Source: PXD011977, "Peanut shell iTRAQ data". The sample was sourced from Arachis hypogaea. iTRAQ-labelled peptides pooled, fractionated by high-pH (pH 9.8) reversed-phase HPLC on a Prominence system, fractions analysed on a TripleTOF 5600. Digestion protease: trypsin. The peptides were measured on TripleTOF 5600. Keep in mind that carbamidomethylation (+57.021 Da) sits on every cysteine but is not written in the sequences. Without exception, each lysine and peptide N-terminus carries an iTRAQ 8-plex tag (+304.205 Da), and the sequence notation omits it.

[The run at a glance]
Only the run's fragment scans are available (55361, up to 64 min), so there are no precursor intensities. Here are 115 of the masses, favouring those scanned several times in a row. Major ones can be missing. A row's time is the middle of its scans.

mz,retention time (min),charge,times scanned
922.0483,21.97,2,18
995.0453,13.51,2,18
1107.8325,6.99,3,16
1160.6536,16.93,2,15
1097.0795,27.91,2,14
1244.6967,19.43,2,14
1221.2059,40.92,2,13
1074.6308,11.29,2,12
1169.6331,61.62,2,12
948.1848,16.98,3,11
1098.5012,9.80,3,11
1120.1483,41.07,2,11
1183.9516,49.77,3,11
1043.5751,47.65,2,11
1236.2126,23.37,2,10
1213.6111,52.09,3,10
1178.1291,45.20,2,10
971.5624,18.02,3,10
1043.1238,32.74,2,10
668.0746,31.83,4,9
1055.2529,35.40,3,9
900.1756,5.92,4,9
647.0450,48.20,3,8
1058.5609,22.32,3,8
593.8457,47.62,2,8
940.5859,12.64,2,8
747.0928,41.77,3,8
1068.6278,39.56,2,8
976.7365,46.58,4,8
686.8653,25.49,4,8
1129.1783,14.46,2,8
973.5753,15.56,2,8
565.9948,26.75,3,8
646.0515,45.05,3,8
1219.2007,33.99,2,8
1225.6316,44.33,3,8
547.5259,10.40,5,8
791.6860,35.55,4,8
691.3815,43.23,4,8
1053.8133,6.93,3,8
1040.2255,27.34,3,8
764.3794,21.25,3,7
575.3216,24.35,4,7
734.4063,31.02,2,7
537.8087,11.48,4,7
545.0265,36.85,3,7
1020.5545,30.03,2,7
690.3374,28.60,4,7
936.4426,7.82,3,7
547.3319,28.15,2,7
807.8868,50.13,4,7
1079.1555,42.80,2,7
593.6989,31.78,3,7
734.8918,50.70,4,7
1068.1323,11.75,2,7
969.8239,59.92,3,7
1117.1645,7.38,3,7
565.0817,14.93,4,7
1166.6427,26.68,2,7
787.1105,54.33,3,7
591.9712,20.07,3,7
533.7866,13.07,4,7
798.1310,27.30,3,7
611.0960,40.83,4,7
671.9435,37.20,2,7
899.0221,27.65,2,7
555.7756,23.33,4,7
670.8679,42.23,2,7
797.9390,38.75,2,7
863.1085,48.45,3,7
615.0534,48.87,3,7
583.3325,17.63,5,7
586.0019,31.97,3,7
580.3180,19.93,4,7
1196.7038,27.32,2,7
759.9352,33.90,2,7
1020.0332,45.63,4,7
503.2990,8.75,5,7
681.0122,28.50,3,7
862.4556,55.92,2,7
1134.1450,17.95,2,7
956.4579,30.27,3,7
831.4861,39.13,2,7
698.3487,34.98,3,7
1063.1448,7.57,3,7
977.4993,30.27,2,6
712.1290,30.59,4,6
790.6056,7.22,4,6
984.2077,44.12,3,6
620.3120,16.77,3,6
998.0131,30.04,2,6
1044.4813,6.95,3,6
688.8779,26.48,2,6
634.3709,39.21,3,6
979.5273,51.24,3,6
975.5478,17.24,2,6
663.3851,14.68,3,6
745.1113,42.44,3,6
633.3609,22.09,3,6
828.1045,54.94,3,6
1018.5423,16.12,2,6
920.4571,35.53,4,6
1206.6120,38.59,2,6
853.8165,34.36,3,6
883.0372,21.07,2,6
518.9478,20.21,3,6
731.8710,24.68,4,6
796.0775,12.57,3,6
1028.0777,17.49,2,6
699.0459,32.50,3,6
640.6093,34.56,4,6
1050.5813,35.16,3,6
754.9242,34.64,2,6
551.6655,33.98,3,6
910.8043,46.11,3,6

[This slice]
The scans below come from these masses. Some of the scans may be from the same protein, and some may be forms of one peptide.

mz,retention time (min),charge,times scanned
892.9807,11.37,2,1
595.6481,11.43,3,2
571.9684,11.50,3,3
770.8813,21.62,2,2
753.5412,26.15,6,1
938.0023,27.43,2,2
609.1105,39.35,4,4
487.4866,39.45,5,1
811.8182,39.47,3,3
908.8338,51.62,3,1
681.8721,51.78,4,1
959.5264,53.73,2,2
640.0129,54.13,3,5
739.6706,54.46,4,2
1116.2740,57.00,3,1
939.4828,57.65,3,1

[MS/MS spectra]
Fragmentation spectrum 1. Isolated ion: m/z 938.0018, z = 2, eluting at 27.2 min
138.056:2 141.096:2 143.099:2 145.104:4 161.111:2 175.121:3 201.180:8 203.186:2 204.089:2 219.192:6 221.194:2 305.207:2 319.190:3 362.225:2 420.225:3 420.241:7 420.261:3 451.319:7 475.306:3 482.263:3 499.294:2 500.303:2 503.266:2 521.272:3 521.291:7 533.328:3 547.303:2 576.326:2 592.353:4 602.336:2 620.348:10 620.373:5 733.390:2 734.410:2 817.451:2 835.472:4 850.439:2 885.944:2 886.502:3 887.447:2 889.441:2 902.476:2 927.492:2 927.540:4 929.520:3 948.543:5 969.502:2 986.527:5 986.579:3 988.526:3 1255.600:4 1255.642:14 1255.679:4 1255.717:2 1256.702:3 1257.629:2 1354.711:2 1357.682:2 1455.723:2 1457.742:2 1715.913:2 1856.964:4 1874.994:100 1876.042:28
ID: N[Deamidated]TVPGDVSAMVPGGIR 80%
Peak annotations:
1874.994	parent
1255.642	y(13)
620.348	b(3)
420.241	b(1)
521.291	b(2)
986.527	y(10)
592.353	a(3)
988.526	b(7)
482.263	y(5)-17
175.121	y(1)
499.294	y(5)
602.336	b(3)-18
1354.711	y(14)
969.502	y(10)-17
889.441	b(6)
1455.723	b(12)-18

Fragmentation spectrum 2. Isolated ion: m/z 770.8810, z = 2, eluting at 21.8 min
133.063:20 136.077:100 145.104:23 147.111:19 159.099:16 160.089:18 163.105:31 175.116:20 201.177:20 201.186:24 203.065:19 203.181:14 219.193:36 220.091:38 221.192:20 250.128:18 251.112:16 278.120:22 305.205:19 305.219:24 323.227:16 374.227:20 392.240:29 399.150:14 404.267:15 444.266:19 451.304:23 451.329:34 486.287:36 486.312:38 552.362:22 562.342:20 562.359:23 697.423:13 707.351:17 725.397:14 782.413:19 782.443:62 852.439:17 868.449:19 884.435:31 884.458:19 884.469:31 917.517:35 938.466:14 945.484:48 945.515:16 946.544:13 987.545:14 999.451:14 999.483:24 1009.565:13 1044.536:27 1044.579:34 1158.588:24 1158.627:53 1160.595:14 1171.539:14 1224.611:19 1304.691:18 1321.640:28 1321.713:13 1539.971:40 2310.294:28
ID: SLGYGYVNYSN 99%
Peak annotations:
136.077	Imm-Y
782.443	b(5)
1158.627	b(8)
220.091	y(2)
917.517	a(6)
1044.579	b(7)
392.240	b(1)
562.359	b(3)
133.063	y(1)
203.065	y(2)-17
945.515	b(6)
1321.713	b(9)

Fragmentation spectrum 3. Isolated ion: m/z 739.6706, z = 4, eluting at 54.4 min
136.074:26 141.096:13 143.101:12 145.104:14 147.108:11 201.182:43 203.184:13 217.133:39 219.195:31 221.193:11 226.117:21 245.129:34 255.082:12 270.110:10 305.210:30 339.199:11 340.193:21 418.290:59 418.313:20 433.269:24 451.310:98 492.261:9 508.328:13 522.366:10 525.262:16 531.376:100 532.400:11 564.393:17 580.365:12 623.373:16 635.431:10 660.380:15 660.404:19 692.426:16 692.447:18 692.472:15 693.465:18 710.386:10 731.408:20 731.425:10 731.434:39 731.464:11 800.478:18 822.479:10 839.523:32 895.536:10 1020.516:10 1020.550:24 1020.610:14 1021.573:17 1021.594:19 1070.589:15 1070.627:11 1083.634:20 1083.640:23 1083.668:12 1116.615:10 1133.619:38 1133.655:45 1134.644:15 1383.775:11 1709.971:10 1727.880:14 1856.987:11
ID: QLNAPLEVVDPQIADIIELEK 90%
Peak annotations:
451.310	y(1)
731.434	b(4)
305.210	intact tag
433.269	b(1)
660.404	b(3)
580.365	y(2)
1383.775	b(10)
1070.627	b(7)
822.479	y(4)

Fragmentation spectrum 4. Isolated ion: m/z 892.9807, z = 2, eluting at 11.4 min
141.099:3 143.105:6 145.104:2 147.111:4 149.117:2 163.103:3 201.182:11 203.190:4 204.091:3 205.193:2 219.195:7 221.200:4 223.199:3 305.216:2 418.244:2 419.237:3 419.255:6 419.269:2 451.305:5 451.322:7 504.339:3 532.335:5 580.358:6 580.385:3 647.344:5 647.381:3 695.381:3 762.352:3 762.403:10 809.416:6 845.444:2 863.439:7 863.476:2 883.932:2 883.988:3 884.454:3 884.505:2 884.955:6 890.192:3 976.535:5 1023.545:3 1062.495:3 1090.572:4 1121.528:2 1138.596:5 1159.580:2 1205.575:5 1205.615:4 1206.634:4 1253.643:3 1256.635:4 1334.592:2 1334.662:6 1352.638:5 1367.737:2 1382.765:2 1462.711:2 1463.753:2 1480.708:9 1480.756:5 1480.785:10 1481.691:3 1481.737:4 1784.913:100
ID: NLDDTINDEK 99%
Peak annotations:
762.403	b(4)
451.322	y(1)
863.439	b(5)
809.416	y(4)
580.358	y(2)
419.255	b(1)
1334.662	b(9)
1138.596	y(7)
976.535	b(6)
532.335	b(2)
1090.572	b(7)
1205.615	b(8)
504.339	a(2)
1023.545	y(6)
695.381	y(3)
883.988	parent-18(2+)
884.454	parent-17(2+)
845.444	b(5)-18

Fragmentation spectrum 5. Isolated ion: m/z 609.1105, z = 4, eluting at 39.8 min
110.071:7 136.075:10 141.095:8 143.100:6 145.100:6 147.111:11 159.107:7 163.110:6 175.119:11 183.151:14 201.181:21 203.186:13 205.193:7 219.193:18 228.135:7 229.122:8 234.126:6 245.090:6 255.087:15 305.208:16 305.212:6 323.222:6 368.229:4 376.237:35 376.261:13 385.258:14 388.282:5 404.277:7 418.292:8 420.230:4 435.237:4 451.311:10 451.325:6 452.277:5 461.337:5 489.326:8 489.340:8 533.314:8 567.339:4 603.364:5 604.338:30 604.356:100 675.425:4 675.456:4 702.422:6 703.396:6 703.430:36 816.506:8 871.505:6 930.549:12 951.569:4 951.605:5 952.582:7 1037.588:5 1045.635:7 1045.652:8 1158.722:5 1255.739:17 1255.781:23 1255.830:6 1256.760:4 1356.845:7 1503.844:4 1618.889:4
ID: ALDVLNFTPLNNKPIR 55%; else AIDVLNFTPLNNKPIR 40%
These differ only by I and L, which have the same mass.
Peak annotations under the best match:
604.356	b(3)
703.430	b(4)
1255.781	y(8)
385.258	y(3)
930.549	b(6)
175.119	y(1)
816.506	b(5)
489.340	b(2)
1356.845	y(9)
1045.635	y(6)
305.212	intact tag
1158.722	y(7)
461.337	a(2)
368.229	y(3)-17

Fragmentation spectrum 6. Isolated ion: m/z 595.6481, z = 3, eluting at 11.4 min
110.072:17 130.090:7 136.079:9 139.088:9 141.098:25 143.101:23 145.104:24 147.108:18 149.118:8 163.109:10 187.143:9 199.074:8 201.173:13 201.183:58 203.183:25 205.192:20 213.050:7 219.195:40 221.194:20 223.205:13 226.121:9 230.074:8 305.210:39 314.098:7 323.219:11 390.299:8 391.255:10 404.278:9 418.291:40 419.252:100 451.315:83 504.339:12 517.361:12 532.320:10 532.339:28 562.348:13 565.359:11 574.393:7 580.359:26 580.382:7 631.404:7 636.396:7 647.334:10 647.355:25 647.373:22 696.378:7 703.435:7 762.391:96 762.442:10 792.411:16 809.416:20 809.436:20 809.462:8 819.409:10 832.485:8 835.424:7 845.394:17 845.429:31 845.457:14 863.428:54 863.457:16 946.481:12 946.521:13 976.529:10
The same neutral mass as scan 4, in a different charge state and at about the same time. Recurring here: that scan's b(1), b(2), b(4), b(5), b(6), y(1) and y(2).
ID: NLDDTINDEK 99%
Peak annotations:
419.252	b(1)
762.391	b(4)
451.315	y(1)
863.428	b(5)
305.210	intact tag
845.429	b(5)-18
532.339	b(2)
580.359	y(2)
647.373	b(3)
809.436	y(4)
792.411	y(4)-17
562.348	y(2)-18
504.339	a(2)
391.255	a(1)
976.529	b(6)

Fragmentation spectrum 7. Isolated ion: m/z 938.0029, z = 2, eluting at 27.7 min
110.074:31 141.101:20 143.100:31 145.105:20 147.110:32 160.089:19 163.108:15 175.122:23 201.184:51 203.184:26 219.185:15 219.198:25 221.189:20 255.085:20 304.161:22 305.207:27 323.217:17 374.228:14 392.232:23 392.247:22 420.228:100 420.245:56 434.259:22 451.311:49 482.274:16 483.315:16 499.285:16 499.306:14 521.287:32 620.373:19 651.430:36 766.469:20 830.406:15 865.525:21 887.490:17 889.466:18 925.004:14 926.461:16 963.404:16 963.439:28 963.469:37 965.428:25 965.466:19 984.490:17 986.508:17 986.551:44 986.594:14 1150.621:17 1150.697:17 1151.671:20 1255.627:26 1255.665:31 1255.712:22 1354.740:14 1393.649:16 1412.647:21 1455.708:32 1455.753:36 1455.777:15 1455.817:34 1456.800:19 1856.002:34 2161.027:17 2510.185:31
ID: N[Deamidated]TVPGDVSAMVPGGIR 90%
Peak annotations:
420.245	b(1)
986.551	y(10)
1455.753	b(12)-18
521.287	b(2)
1255.665	y(13)
175.122	y(1)
392.247	a(1)
620.373	b(3)
889.466	b(6)
887.490	y(9)
482.274	y(5)-17
1455.777	y(15)
499.306	y(5)
1354.740	y(14)

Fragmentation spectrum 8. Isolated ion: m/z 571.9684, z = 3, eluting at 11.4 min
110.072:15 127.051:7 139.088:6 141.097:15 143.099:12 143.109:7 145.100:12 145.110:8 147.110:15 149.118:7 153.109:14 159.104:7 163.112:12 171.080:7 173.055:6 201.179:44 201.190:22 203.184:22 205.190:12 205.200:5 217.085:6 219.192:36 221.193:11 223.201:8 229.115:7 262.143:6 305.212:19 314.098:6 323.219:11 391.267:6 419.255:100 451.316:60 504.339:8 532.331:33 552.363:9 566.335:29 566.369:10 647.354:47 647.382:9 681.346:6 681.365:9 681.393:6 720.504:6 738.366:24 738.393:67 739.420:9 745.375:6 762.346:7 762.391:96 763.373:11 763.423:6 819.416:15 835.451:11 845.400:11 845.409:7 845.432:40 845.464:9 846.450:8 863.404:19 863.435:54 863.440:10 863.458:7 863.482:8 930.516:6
ID: NLDDTIGDDK 99%
Peak annotations:
419.255	b(1)
762.391	b(4)
738.393	y(4)
451.316	y(1)
647.354	b(3)
845.432	b(5)-18
532.331	b(2)
566.335	y(2)
305.212	intact tag
863.440	b(5)
681.365	y(3)
504.339	a(2)
229.115	int. LD
173.055	int. GD
745.375	b(4)-17
391.267	a(1)

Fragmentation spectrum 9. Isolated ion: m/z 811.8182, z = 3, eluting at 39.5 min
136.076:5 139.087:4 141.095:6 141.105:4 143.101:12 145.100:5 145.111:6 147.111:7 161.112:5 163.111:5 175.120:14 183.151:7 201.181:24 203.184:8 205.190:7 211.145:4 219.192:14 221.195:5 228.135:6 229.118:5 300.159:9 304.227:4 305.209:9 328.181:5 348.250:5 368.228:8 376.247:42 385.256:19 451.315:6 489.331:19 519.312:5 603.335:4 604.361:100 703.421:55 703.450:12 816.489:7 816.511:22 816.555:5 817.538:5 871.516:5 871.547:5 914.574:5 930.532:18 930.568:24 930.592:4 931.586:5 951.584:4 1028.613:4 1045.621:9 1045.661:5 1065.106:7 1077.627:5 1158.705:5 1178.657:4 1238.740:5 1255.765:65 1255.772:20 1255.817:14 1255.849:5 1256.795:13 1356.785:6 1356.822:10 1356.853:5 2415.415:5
ID: ALDVLNFTPLNNKPIR 55%; else AIDVLNFTPLNNKPIR 40%
These differ only by I and L, which have the same mass.
Peak annotations under the best match:
604.361	b(3)
703.421	b(4)
376.247	b(1)
930.568	b(6)
816.511	b(5)
1255.772	y(8)
385.256	y(3)
489.331	b(2)
175.120	y(1)
1356.822	y(9)
305.209	intact tag
368.228	y(3)-17
1065.106	b(14)-17(2+)
228.135	int. LN
1238.740	y(8)-17
1077.627	b(7)
931.586	y(5)
1045.661	y(6)
914.574	y(5)-17
348.250	a(1)
229.118	int. LD
1158.705	y(7)
211.145	int. PL
1028.613	y(6)-17
1178.657	b(8)

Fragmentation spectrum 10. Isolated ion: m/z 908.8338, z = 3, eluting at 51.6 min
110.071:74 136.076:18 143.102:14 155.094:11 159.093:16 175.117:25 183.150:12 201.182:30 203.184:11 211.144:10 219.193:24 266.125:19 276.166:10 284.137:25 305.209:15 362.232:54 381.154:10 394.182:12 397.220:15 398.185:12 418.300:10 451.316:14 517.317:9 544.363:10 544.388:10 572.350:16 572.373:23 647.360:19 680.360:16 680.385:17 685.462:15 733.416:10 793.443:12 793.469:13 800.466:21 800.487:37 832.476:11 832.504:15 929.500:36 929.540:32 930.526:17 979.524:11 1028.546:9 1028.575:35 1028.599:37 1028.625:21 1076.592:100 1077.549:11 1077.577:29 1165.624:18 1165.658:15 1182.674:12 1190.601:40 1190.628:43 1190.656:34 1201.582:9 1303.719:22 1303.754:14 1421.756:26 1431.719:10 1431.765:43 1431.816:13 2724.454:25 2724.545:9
ID: GPLLDEVHQQINPWIYQITR 99%
Peak annotations:
1076.592	y(8)
110.071	Imm-H
362.232	b(1)
1190.628	y(9)
1431.765	y(11)
1028.599	b(7)
800.487	b(5)
929.540	b(6)
1421.756	b(10)
175.117	y(1)
572.373	b(3)
1303.719	y(10)
647.360	b(9)(2+)
266.125	int. HQ
136.076	Imm-Y
680.385	y(5)
159.093	Imm-W
1165.658	b(8)
685.462	b(4)
793.469	y(6)
183.150	int. PL-28
398.185	int. NPW
394.182	int. HQQ
979.524	y(7)
211.144	int. PL
276.166	y(2)
517.317	y(4)

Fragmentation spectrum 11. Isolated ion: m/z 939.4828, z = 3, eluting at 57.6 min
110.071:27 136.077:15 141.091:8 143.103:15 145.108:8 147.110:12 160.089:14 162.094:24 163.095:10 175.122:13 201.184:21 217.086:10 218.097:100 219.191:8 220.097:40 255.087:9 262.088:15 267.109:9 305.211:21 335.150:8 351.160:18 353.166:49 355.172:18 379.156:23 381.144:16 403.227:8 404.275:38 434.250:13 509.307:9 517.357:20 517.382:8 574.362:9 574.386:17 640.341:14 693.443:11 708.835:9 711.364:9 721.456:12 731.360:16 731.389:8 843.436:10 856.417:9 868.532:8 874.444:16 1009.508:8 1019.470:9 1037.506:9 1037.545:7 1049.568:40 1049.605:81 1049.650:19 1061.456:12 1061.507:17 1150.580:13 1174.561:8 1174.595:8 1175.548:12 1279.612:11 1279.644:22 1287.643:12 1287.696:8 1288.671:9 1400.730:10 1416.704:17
ID: GFMFSYLEHILLSQDQAEVER 99%
Peak annotations:
110.071	Imm-H
1279.644	b(8)
305.211	intact tag
1061.507	y(9)
1416.704	b(9)
731.360	y(6)
874.444	b(5)
136.077	Imm-Y
640.341	b(3)
175.122	y(1)
1150.580	b(7)
1287.643	y(11)
1400.730	y(12)
509.307	b(2)
1037.506	b(6)
856.417	b(5)-18
403.227	y(3)
1009.508	a(6)
1174.561	y(10)

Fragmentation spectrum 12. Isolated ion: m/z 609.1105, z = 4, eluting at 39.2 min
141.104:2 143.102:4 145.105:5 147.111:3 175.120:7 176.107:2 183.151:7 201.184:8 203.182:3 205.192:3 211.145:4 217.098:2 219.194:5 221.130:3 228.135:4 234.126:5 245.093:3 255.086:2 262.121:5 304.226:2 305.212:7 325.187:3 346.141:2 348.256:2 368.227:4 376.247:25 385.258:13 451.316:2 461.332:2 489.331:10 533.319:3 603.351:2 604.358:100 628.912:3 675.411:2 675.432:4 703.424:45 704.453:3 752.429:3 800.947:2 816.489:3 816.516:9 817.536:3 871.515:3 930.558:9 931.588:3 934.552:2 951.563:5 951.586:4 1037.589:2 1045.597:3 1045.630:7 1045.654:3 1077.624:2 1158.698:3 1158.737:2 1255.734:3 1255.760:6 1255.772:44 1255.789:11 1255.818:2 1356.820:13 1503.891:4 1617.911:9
ID: ALDVLNFTPLNNKPIR 55%; else AIDVLNFTPLNNKPIR 40%
These differ only by I and L, which have the same mass.
Peak annotations under the best match:
604.358	b(3)
703.424	b(4)
1255.772	y(8)
376.247	b(1)
1356.820	y(9)
385.258	y(3)
489.331	b(2)
816.516	b(5)
930.558	b(6)
1617.911	y(11)
175.120	y(1)
305.212	intact tag
1045.630	y(6)
228.135	int. LN
1503.891	y(10)
368.227	y(3)-17
675.432	a(4)
931.588	y(5)
325.187	int. PLN
461.332	a(2)
348.256	a(1)
1077.624	b(7)
800.947	y(11)-17(2+)
1158.737	y(7)

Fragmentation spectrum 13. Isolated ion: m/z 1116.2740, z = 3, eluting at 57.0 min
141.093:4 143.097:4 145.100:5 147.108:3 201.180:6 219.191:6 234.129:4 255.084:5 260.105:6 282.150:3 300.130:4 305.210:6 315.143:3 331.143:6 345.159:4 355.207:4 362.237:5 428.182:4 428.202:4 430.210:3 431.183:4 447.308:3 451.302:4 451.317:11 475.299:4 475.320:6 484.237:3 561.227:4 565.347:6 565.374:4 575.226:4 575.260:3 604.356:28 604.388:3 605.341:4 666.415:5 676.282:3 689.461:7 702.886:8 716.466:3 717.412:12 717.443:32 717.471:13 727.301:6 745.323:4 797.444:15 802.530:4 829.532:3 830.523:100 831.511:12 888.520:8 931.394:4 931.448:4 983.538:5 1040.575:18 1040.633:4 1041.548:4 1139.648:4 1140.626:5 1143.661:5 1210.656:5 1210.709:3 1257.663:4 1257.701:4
ID: GLELIPSENFTSVSVMQAVGSVMTNK 99%
Peak annotations:
830.523	b(5)
717.443	b(4)
604.356	b(3)
1040.575	y(7)
797.444	y(4)
451.317	y(1)
331.143	int. MQA
475.320	b(2)
260.105	int. MQ
305.210	intact tag
666.415	y(3)
1210.656	y(9)
362.237	b(1)
1143.661	b(8)
983.538	y(6)
1139.648	y(8)
802.530	a(5)
1257.701	b(9)
430.210	int. VMQA

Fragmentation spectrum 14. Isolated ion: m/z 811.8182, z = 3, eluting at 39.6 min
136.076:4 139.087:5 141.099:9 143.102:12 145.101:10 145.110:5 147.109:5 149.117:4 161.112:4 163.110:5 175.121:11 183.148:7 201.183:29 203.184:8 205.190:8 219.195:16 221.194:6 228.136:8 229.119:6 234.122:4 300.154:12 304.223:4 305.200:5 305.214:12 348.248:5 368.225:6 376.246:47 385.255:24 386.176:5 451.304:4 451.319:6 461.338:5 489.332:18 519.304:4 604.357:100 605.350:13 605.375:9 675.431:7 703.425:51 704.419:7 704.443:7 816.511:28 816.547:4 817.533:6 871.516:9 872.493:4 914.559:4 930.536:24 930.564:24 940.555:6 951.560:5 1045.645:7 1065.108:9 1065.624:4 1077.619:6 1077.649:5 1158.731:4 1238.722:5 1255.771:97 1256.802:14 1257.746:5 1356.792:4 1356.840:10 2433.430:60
ID: ALDVLNFTPLNNKPIR 55%; else AIDVLNFTPLNNKPIR 40%
These differ only by I and L, which have the same mass.
Peak annotations under the best match:
604.357	b(3)
1255.771	y(8)
2433.430	parent
703.425	b(4)
376.246	b(1)
816.511	b(5)
930.564	b(6)
385.255	y(3)
489.332	b(2)
305.214	intact tag
175.121	y(1)
1356.840	y(9)
1065.108	b(14)-17(2+)
228.136	int. LN
1045.645	y(6)
675.431	a(4)
368.225	y(3)-17
229.119	int. LD
1077.619	b(7)
461.338	a(2)
1158.731	y(7)
914.559	y(5)-17

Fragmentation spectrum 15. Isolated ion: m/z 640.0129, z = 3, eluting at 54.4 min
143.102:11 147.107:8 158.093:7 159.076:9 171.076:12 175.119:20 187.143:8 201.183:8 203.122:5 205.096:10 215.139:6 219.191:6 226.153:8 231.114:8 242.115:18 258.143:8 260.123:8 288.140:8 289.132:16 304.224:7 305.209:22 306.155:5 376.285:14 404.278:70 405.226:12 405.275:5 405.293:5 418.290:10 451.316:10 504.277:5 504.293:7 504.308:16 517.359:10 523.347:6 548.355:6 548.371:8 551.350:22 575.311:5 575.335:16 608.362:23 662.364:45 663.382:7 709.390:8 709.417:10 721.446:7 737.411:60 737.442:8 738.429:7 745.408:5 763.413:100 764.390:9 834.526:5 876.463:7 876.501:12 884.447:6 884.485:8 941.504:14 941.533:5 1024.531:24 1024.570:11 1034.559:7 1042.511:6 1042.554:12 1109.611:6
ID: VFGEFGTITSAVVMR 99%
Peak annotations:
763.413	y(7)
404.278	b(1)
737.411	b(4)
662.364	y(6)
1024.531	b(7)-18
608.362	b(3)
551.350	b(2)
175.119	y(1)
242.115	int. TSA-18
289.132	y(2)-17
575.335	y(5)
941.504	b(6)
376.285	a(1)
876.501	y(8)
405.226	y(3)
1042.554	b(7)
709.417	a(4)
205.096	int. FG
159.076	int. GT
258.143	int. SAV
884.485	b(5)
187.143	int. TI-28
260.123	int. TSA
504.293	y(4)
1034.559	y(10)
158.093	y(1)-17
523.347	a(2)
215.139	int. TI
203.122	y(3)(2+)
306.155	y(2)
745.408	y(7)-18

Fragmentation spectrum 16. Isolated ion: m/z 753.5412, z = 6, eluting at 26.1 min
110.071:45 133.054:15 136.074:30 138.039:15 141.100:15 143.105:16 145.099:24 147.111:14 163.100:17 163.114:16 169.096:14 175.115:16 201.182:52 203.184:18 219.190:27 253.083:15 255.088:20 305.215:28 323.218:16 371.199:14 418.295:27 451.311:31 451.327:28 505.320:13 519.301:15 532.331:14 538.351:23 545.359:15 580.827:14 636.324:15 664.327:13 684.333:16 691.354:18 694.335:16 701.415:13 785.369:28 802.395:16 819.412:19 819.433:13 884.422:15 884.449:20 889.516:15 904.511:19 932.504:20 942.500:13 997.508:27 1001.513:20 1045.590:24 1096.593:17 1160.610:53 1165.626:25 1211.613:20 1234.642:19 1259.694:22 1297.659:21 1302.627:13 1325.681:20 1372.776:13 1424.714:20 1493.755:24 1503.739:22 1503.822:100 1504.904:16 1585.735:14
ID: MNSGPNTDSLADALAIAQHHDAVTGTEQQHVANDYSK via the M+1 peak 45%; else MNSGPN[Deamidated]TDSLADALAIAQHHDAVTGTEQQHVANDYSK 10%
The extra dalton could be deamidation or an isotope peak.
Peak annotations under the best match:
110.071	Imm-H
451.311	y(1)
136.074	Imm-Y
1493.755	y(10)
538.351	y(2)
1001.513	y(6)
694.335	b(4)
701.415	y(3)

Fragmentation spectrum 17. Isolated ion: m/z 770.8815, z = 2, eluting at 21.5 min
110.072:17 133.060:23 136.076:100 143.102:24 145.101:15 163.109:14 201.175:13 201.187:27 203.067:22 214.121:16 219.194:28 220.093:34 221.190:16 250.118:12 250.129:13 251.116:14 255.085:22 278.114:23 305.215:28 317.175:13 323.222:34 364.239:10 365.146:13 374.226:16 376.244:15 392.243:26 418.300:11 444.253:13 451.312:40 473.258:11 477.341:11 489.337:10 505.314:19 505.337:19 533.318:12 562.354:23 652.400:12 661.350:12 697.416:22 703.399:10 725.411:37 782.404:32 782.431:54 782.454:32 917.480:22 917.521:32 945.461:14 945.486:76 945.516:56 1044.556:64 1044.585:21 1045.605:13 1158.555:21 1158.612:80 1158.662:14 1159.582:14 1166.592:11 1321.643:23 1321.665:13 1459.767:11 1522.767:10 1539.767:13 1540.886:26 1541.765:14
The same precursor as scan 2 and at about the same time. Recurring here: that scan's b(1), b(3), b(5), b(7), b(8), y(1) and y(2).
ID: SLGYGYVNYSN 99%
Peak annotations:
136.076	Imm-Y
1158.612	b(8)
945.486	b(6)
1044.556	b(7)
782.431	b(5)
725.411	b(4)
220.093	y(2)
392.243	b(1)
278.114	int. GYG
133.060	y(1)
562.354	b(3)
697.416	a(4)
203.067	y(2)-17
505.337	b(2)
1321.665	b(9)
365.146	y(3)-18
477.341	a(2)

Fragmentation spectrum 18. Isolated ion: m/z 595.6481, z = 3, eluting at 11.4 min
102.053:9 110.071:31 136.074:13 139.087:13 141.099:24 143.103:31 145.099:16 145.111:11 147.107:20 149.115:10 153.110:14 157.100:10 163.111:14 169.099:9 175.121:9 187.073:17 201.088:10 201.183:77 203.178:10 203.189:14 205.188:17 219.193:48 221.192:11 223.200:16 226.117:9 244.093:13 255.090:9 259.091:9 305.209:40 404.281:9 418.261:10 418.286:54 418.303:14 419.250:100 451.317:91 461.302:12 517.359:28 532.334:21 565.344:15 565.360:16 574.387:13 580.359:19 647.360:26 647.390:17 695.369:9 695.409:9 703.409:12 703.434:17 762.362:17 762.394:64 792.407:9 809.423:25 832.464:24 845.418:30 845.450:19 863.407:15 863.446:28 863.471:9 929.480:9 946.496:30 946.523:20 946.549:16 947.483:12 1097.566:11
Same precursor as scan 6 and at about the same time. The peaks in common include scan 6's b(1), b(2), b(3), b(4), b(5), y(1), y(2) and y(4).
ID: NLDDTINDEK 99%
Peak annotations:
419.250	b(1)
451.317	y(1)
762.394	b(4)
305.209	intact tag
845.418	b(5)-18
863.446	b(5)
647.360	b(3)
809.423	y(4)
532.334	b(2)
580.359	y(2)
792.407	y(4)-17
102.053	Imm-E

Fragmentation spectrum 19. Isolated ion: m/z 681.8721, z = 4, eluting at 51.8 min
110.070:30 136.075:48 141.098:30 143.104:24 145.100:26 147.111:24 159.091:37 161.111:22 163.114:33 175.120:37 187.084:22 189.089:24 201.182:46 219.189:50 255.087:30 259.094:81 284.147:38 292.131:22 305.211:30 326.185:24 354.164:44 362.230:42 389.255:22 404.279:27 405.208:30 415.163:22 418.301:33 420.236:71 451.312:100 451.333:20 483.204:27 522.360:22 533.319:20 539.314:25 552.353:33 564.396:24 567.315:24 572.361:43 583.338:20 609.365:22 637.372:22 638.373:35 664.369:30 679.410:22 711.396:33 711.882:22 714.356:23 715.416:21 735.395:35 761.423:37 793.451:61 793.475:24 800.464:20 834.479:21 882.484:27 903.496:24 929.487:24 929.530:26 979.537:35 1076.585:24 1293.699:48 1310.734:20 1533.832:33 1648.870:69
Same neutral mass as scan 10, at another charge and at about the same time. Shared peaks include that scan's b(1), b(3), b(6), y(1), y(6), y(7) and y(8).
ID: GPLLDEVHQQINPWIYQITR 99%
Peak annotations:
1648.870	b(12)
793.451	y(6)
136.075	Imm-Y
1293.699	b(9)
572.361	b(3)
362.230	b(1)
159.091	Imm-W
175.120	y(1)
979.537	y(7)
711.396	b(10)(2+)
110.070	Imm-H
305.211	intact tag
929.530	b(6)
1076.585	y(8)
389.255	y(3)
583.338	b(8)(2+)

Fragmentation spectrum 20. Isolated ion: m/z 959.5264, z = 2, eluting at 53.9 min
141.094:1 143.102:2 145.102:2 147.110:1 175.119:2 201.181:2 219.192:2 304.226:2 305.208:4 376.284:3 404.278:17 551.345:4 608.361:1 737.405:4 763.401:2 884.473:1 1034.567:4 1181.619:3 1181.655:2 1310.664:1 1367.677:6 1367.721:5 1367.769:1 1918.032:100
The same neutral mass as scan 15, at another charge. Recurring here: that scan's b(1), b(2), b(3), b(4), b(5), y(1), y(7) and y(10).
ID: VFGEFGTITSAVVMR 99%
Peak annotations:
1918.032	parent
404.278	b(1)
1367.677	y(13)
551.345	b(2)
1034.567	y(10)
737.405	b(4)
305.208	intact tag
1181.619	y(11)
376.284	a(1)
175.119	y(1)
763.401	y(7)
884.473	b(5)
608.361	b(3)
1310.664	y(12)

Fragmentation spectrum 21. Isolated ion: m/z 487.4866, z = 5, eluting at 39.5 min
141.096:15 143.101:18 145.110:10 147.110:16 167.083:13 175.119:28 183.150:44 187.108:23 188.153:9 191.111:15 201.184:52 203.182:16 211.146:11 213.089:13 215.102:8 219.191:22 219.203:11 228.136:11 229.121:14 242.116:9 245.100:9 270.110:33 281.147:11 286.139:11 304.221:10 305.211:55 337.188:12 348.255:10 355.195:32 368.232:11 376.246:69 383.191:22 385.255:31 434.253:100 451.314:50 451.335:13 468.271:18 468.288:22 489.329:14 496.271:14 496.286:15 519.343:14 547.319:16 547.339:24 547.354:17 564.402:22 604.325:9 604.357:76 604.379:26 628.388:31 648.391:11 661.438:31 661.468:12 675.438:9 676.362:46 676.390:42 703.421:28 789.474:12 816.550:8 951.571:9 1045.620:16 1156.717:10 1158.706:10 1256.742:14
ID: ALDVLNFTPLNNKPIR 55%; else AIDVLNFTPLNNKPIR 40%
These differ only by I and L, which have the same mass.
Peak annotations under the best match:
604.357	b(3)
376.246	b(1)
305.211	intact tag
385.255	y(3)
628.388	y(8)(2+)
703.421	b(4)
175.119	y(1)
1045.620	y(6)
489.329	b(2)
368.232	y(3)-17
348.255	a(1)
1158.706	y(7)

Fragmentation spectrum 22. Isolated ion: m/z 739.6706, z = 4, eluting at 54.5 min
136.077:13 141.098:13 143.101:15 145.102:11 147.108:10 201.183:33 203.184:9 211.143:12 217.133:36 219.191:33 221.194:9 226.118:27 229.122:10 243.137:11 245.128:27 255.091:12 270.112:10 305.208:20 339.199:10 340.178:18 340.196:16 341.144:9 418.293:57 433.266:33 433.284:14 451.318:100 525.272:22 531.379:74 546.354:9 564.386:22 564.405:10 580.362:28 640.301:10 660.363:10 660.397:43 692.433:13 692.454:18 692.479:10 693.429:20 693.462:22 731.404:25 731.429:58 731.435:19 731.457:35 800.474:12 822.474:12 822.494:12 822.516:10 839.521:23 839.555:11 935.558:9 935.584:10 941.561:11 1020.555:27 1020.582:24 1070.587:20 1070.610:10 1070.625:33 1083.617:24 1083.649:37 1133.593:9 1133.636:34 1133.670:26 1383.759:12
Same precursor as scan 3 and at about the same time. Recurring here: that scan's b(1), b(3), b(4), b(7), b(10), y(1), y(2) and y(4).
ID: QLNAPLEVVDPQIADIIELEK 99%
Peak annotations:
451.318	y(1)
660.397	b(3)
433.266	b(1)
580.362	y(2)
731.435	b(4)
1383.759	b(10)
822.494	y(4)
941.561	b(6)
339.199	int. PQI
1070.610	b(7)
935.584	y(5)
341.144	int. DPQ
546.354	b(2)

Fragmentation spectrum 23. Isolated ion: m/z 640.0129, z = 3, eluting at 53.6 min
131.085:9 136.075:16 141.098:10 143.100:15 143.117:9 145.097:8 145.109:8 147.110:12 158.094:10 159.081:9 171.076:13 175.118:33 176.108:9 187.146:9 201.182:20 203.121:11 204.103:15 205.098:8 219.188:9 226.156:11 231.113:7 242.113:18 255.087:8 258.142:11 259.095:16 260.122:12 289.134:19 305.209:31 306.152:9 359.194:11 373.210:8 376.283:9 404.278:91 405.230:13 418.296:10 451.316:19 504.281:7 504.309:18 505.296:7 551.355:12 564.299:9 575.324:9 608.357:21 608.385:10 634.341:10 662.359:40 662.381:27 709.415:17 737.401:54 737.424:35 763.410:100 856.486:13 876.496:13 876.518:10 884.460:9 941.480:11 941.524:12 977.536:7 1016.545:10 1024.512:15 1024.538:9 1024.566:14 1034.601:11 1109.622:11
Same precursor as scan 15. Shared peaks include that scan's b(4), y(1), y(3), y(3)(2+), y(5), y(6), y(7) and y(8).
ID: VFGEFGTITSAVVMR 99%
Peak annotations:
763.410	y(7)
404.278	b(1)
662.359	y(6)
737.424	b(4)
175.118	y(1)
305.209	intact tag
289.134	y(2)-17
242.113	int. TSA-18
709.415	a(4)
405.230	y(3)
876.496	y(8)
551.355	b(2)
260.122	int. TSA
258.142	int. SAV
203.121	y(3)(2+)
1016.545	y(10)-18
158.094	y(1)-17
634.341	parent-17(3+)
376.283	a(1)
1024.538	b(7)-18
575.324	y(5)
205.098	int. FG
373.210	y(7)-18(2+)
231.113	int. VM
977.536	y(9)

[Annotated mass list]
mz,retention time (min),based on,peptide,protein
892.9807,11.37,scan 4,NLDDTINDEK,a variant or close relative of Polyadenylate-binding protein (A0A444X3D0)
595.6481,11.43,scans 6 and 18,NLDDTINDEK,a variant or close relative of Polyadenylate-binding protein (A0A444X3D0)
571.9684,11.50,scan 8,NLDDTIGDDK,Polyadenylate-binding protein (A0A444X3D0)
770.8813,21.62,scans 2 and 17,SLGYGYVNYSN,Polyadenylate-binding protein (A0A444X3D0)
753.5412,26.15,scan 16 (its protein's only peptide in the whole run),MNSGPNTDSLADALAIAQHHDAVTGTEQQHVANDYSK via the M+1 peak (only a guess),"Alpha-mannosidase (A0A445CTA4), if the peptide is right (rests on one peptide)"
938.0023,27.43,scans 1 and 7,N[Deamidated]TVPGDVSAMVPGGIR,Serine hydroxymethyltransferase (A0A445DQ57)
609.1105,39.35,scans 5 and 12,ALDVLNFTPLNNKPIR (I or L uncertain),Polyadenylate-binding protein (A0A444X3D0)
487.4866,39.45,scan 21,ALDVLNFTPLNNKPIR (I or L uncertain),Polyadenylate-binding protein (A0A444X3D0)
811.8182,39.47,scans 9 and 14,ALDVLNFTPLNNKPIR (I or L uncertain),Polyadenylate-binding protein (A0A444X3D0)
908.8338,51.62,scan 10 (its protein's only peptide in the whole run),GPLLDEVHQQINPWIYQITR,Alpha-mannosidase (A0A445CTA4) (rests on one peptide)
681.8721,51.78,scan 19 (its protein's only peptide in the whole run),GPLLDEVHQQINPWIYQITR,Alpha-mannosidase (A0A445CTA4) (rests on one peptide)
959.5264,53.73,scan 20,VFGEFGTITSAVVMR,Polyadenylate-binding protein (A0A444X3D0)
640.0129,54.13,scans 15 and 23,VFGEFGTITSAVVMR,Polyadenylate-binding protein (A0A444X3D0)
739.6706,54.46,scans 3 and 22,QLNAPLEVVDPQIADIIELEK,Serine hydroxymethyltransferase (A0A445DQ57)
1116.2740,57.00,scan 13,GLELIPSENFTSVSVMQAVGSVMTNK,Serine hydroxymethyltransferase (A0A445DQ57)
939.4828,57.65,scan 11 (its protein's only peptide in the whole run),GFMFSYLEHILLSQDQAEVER,Ubiquitin thioesterase (A0A445BB38) (rests on one peptide)

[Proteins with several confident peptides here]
- Scans 2, 4, 5, 6, 8, 9, 12, 14, 15, 17, 18, 20, 21 and 23: 5 peptides of Polyadenylate-binding protein (Ahy_B10g103251, A0A444X3D0) or of its close relatives.
- Scans 3, 7, 13 and 22: 3 peptides of Serine hydroxymethyltransferase (Ahy_A03g011220, A0A445DQ57). These scans cover residues 51-71, 77-102 and 420-435 of its 522 residues. Scan 1 may belong here too.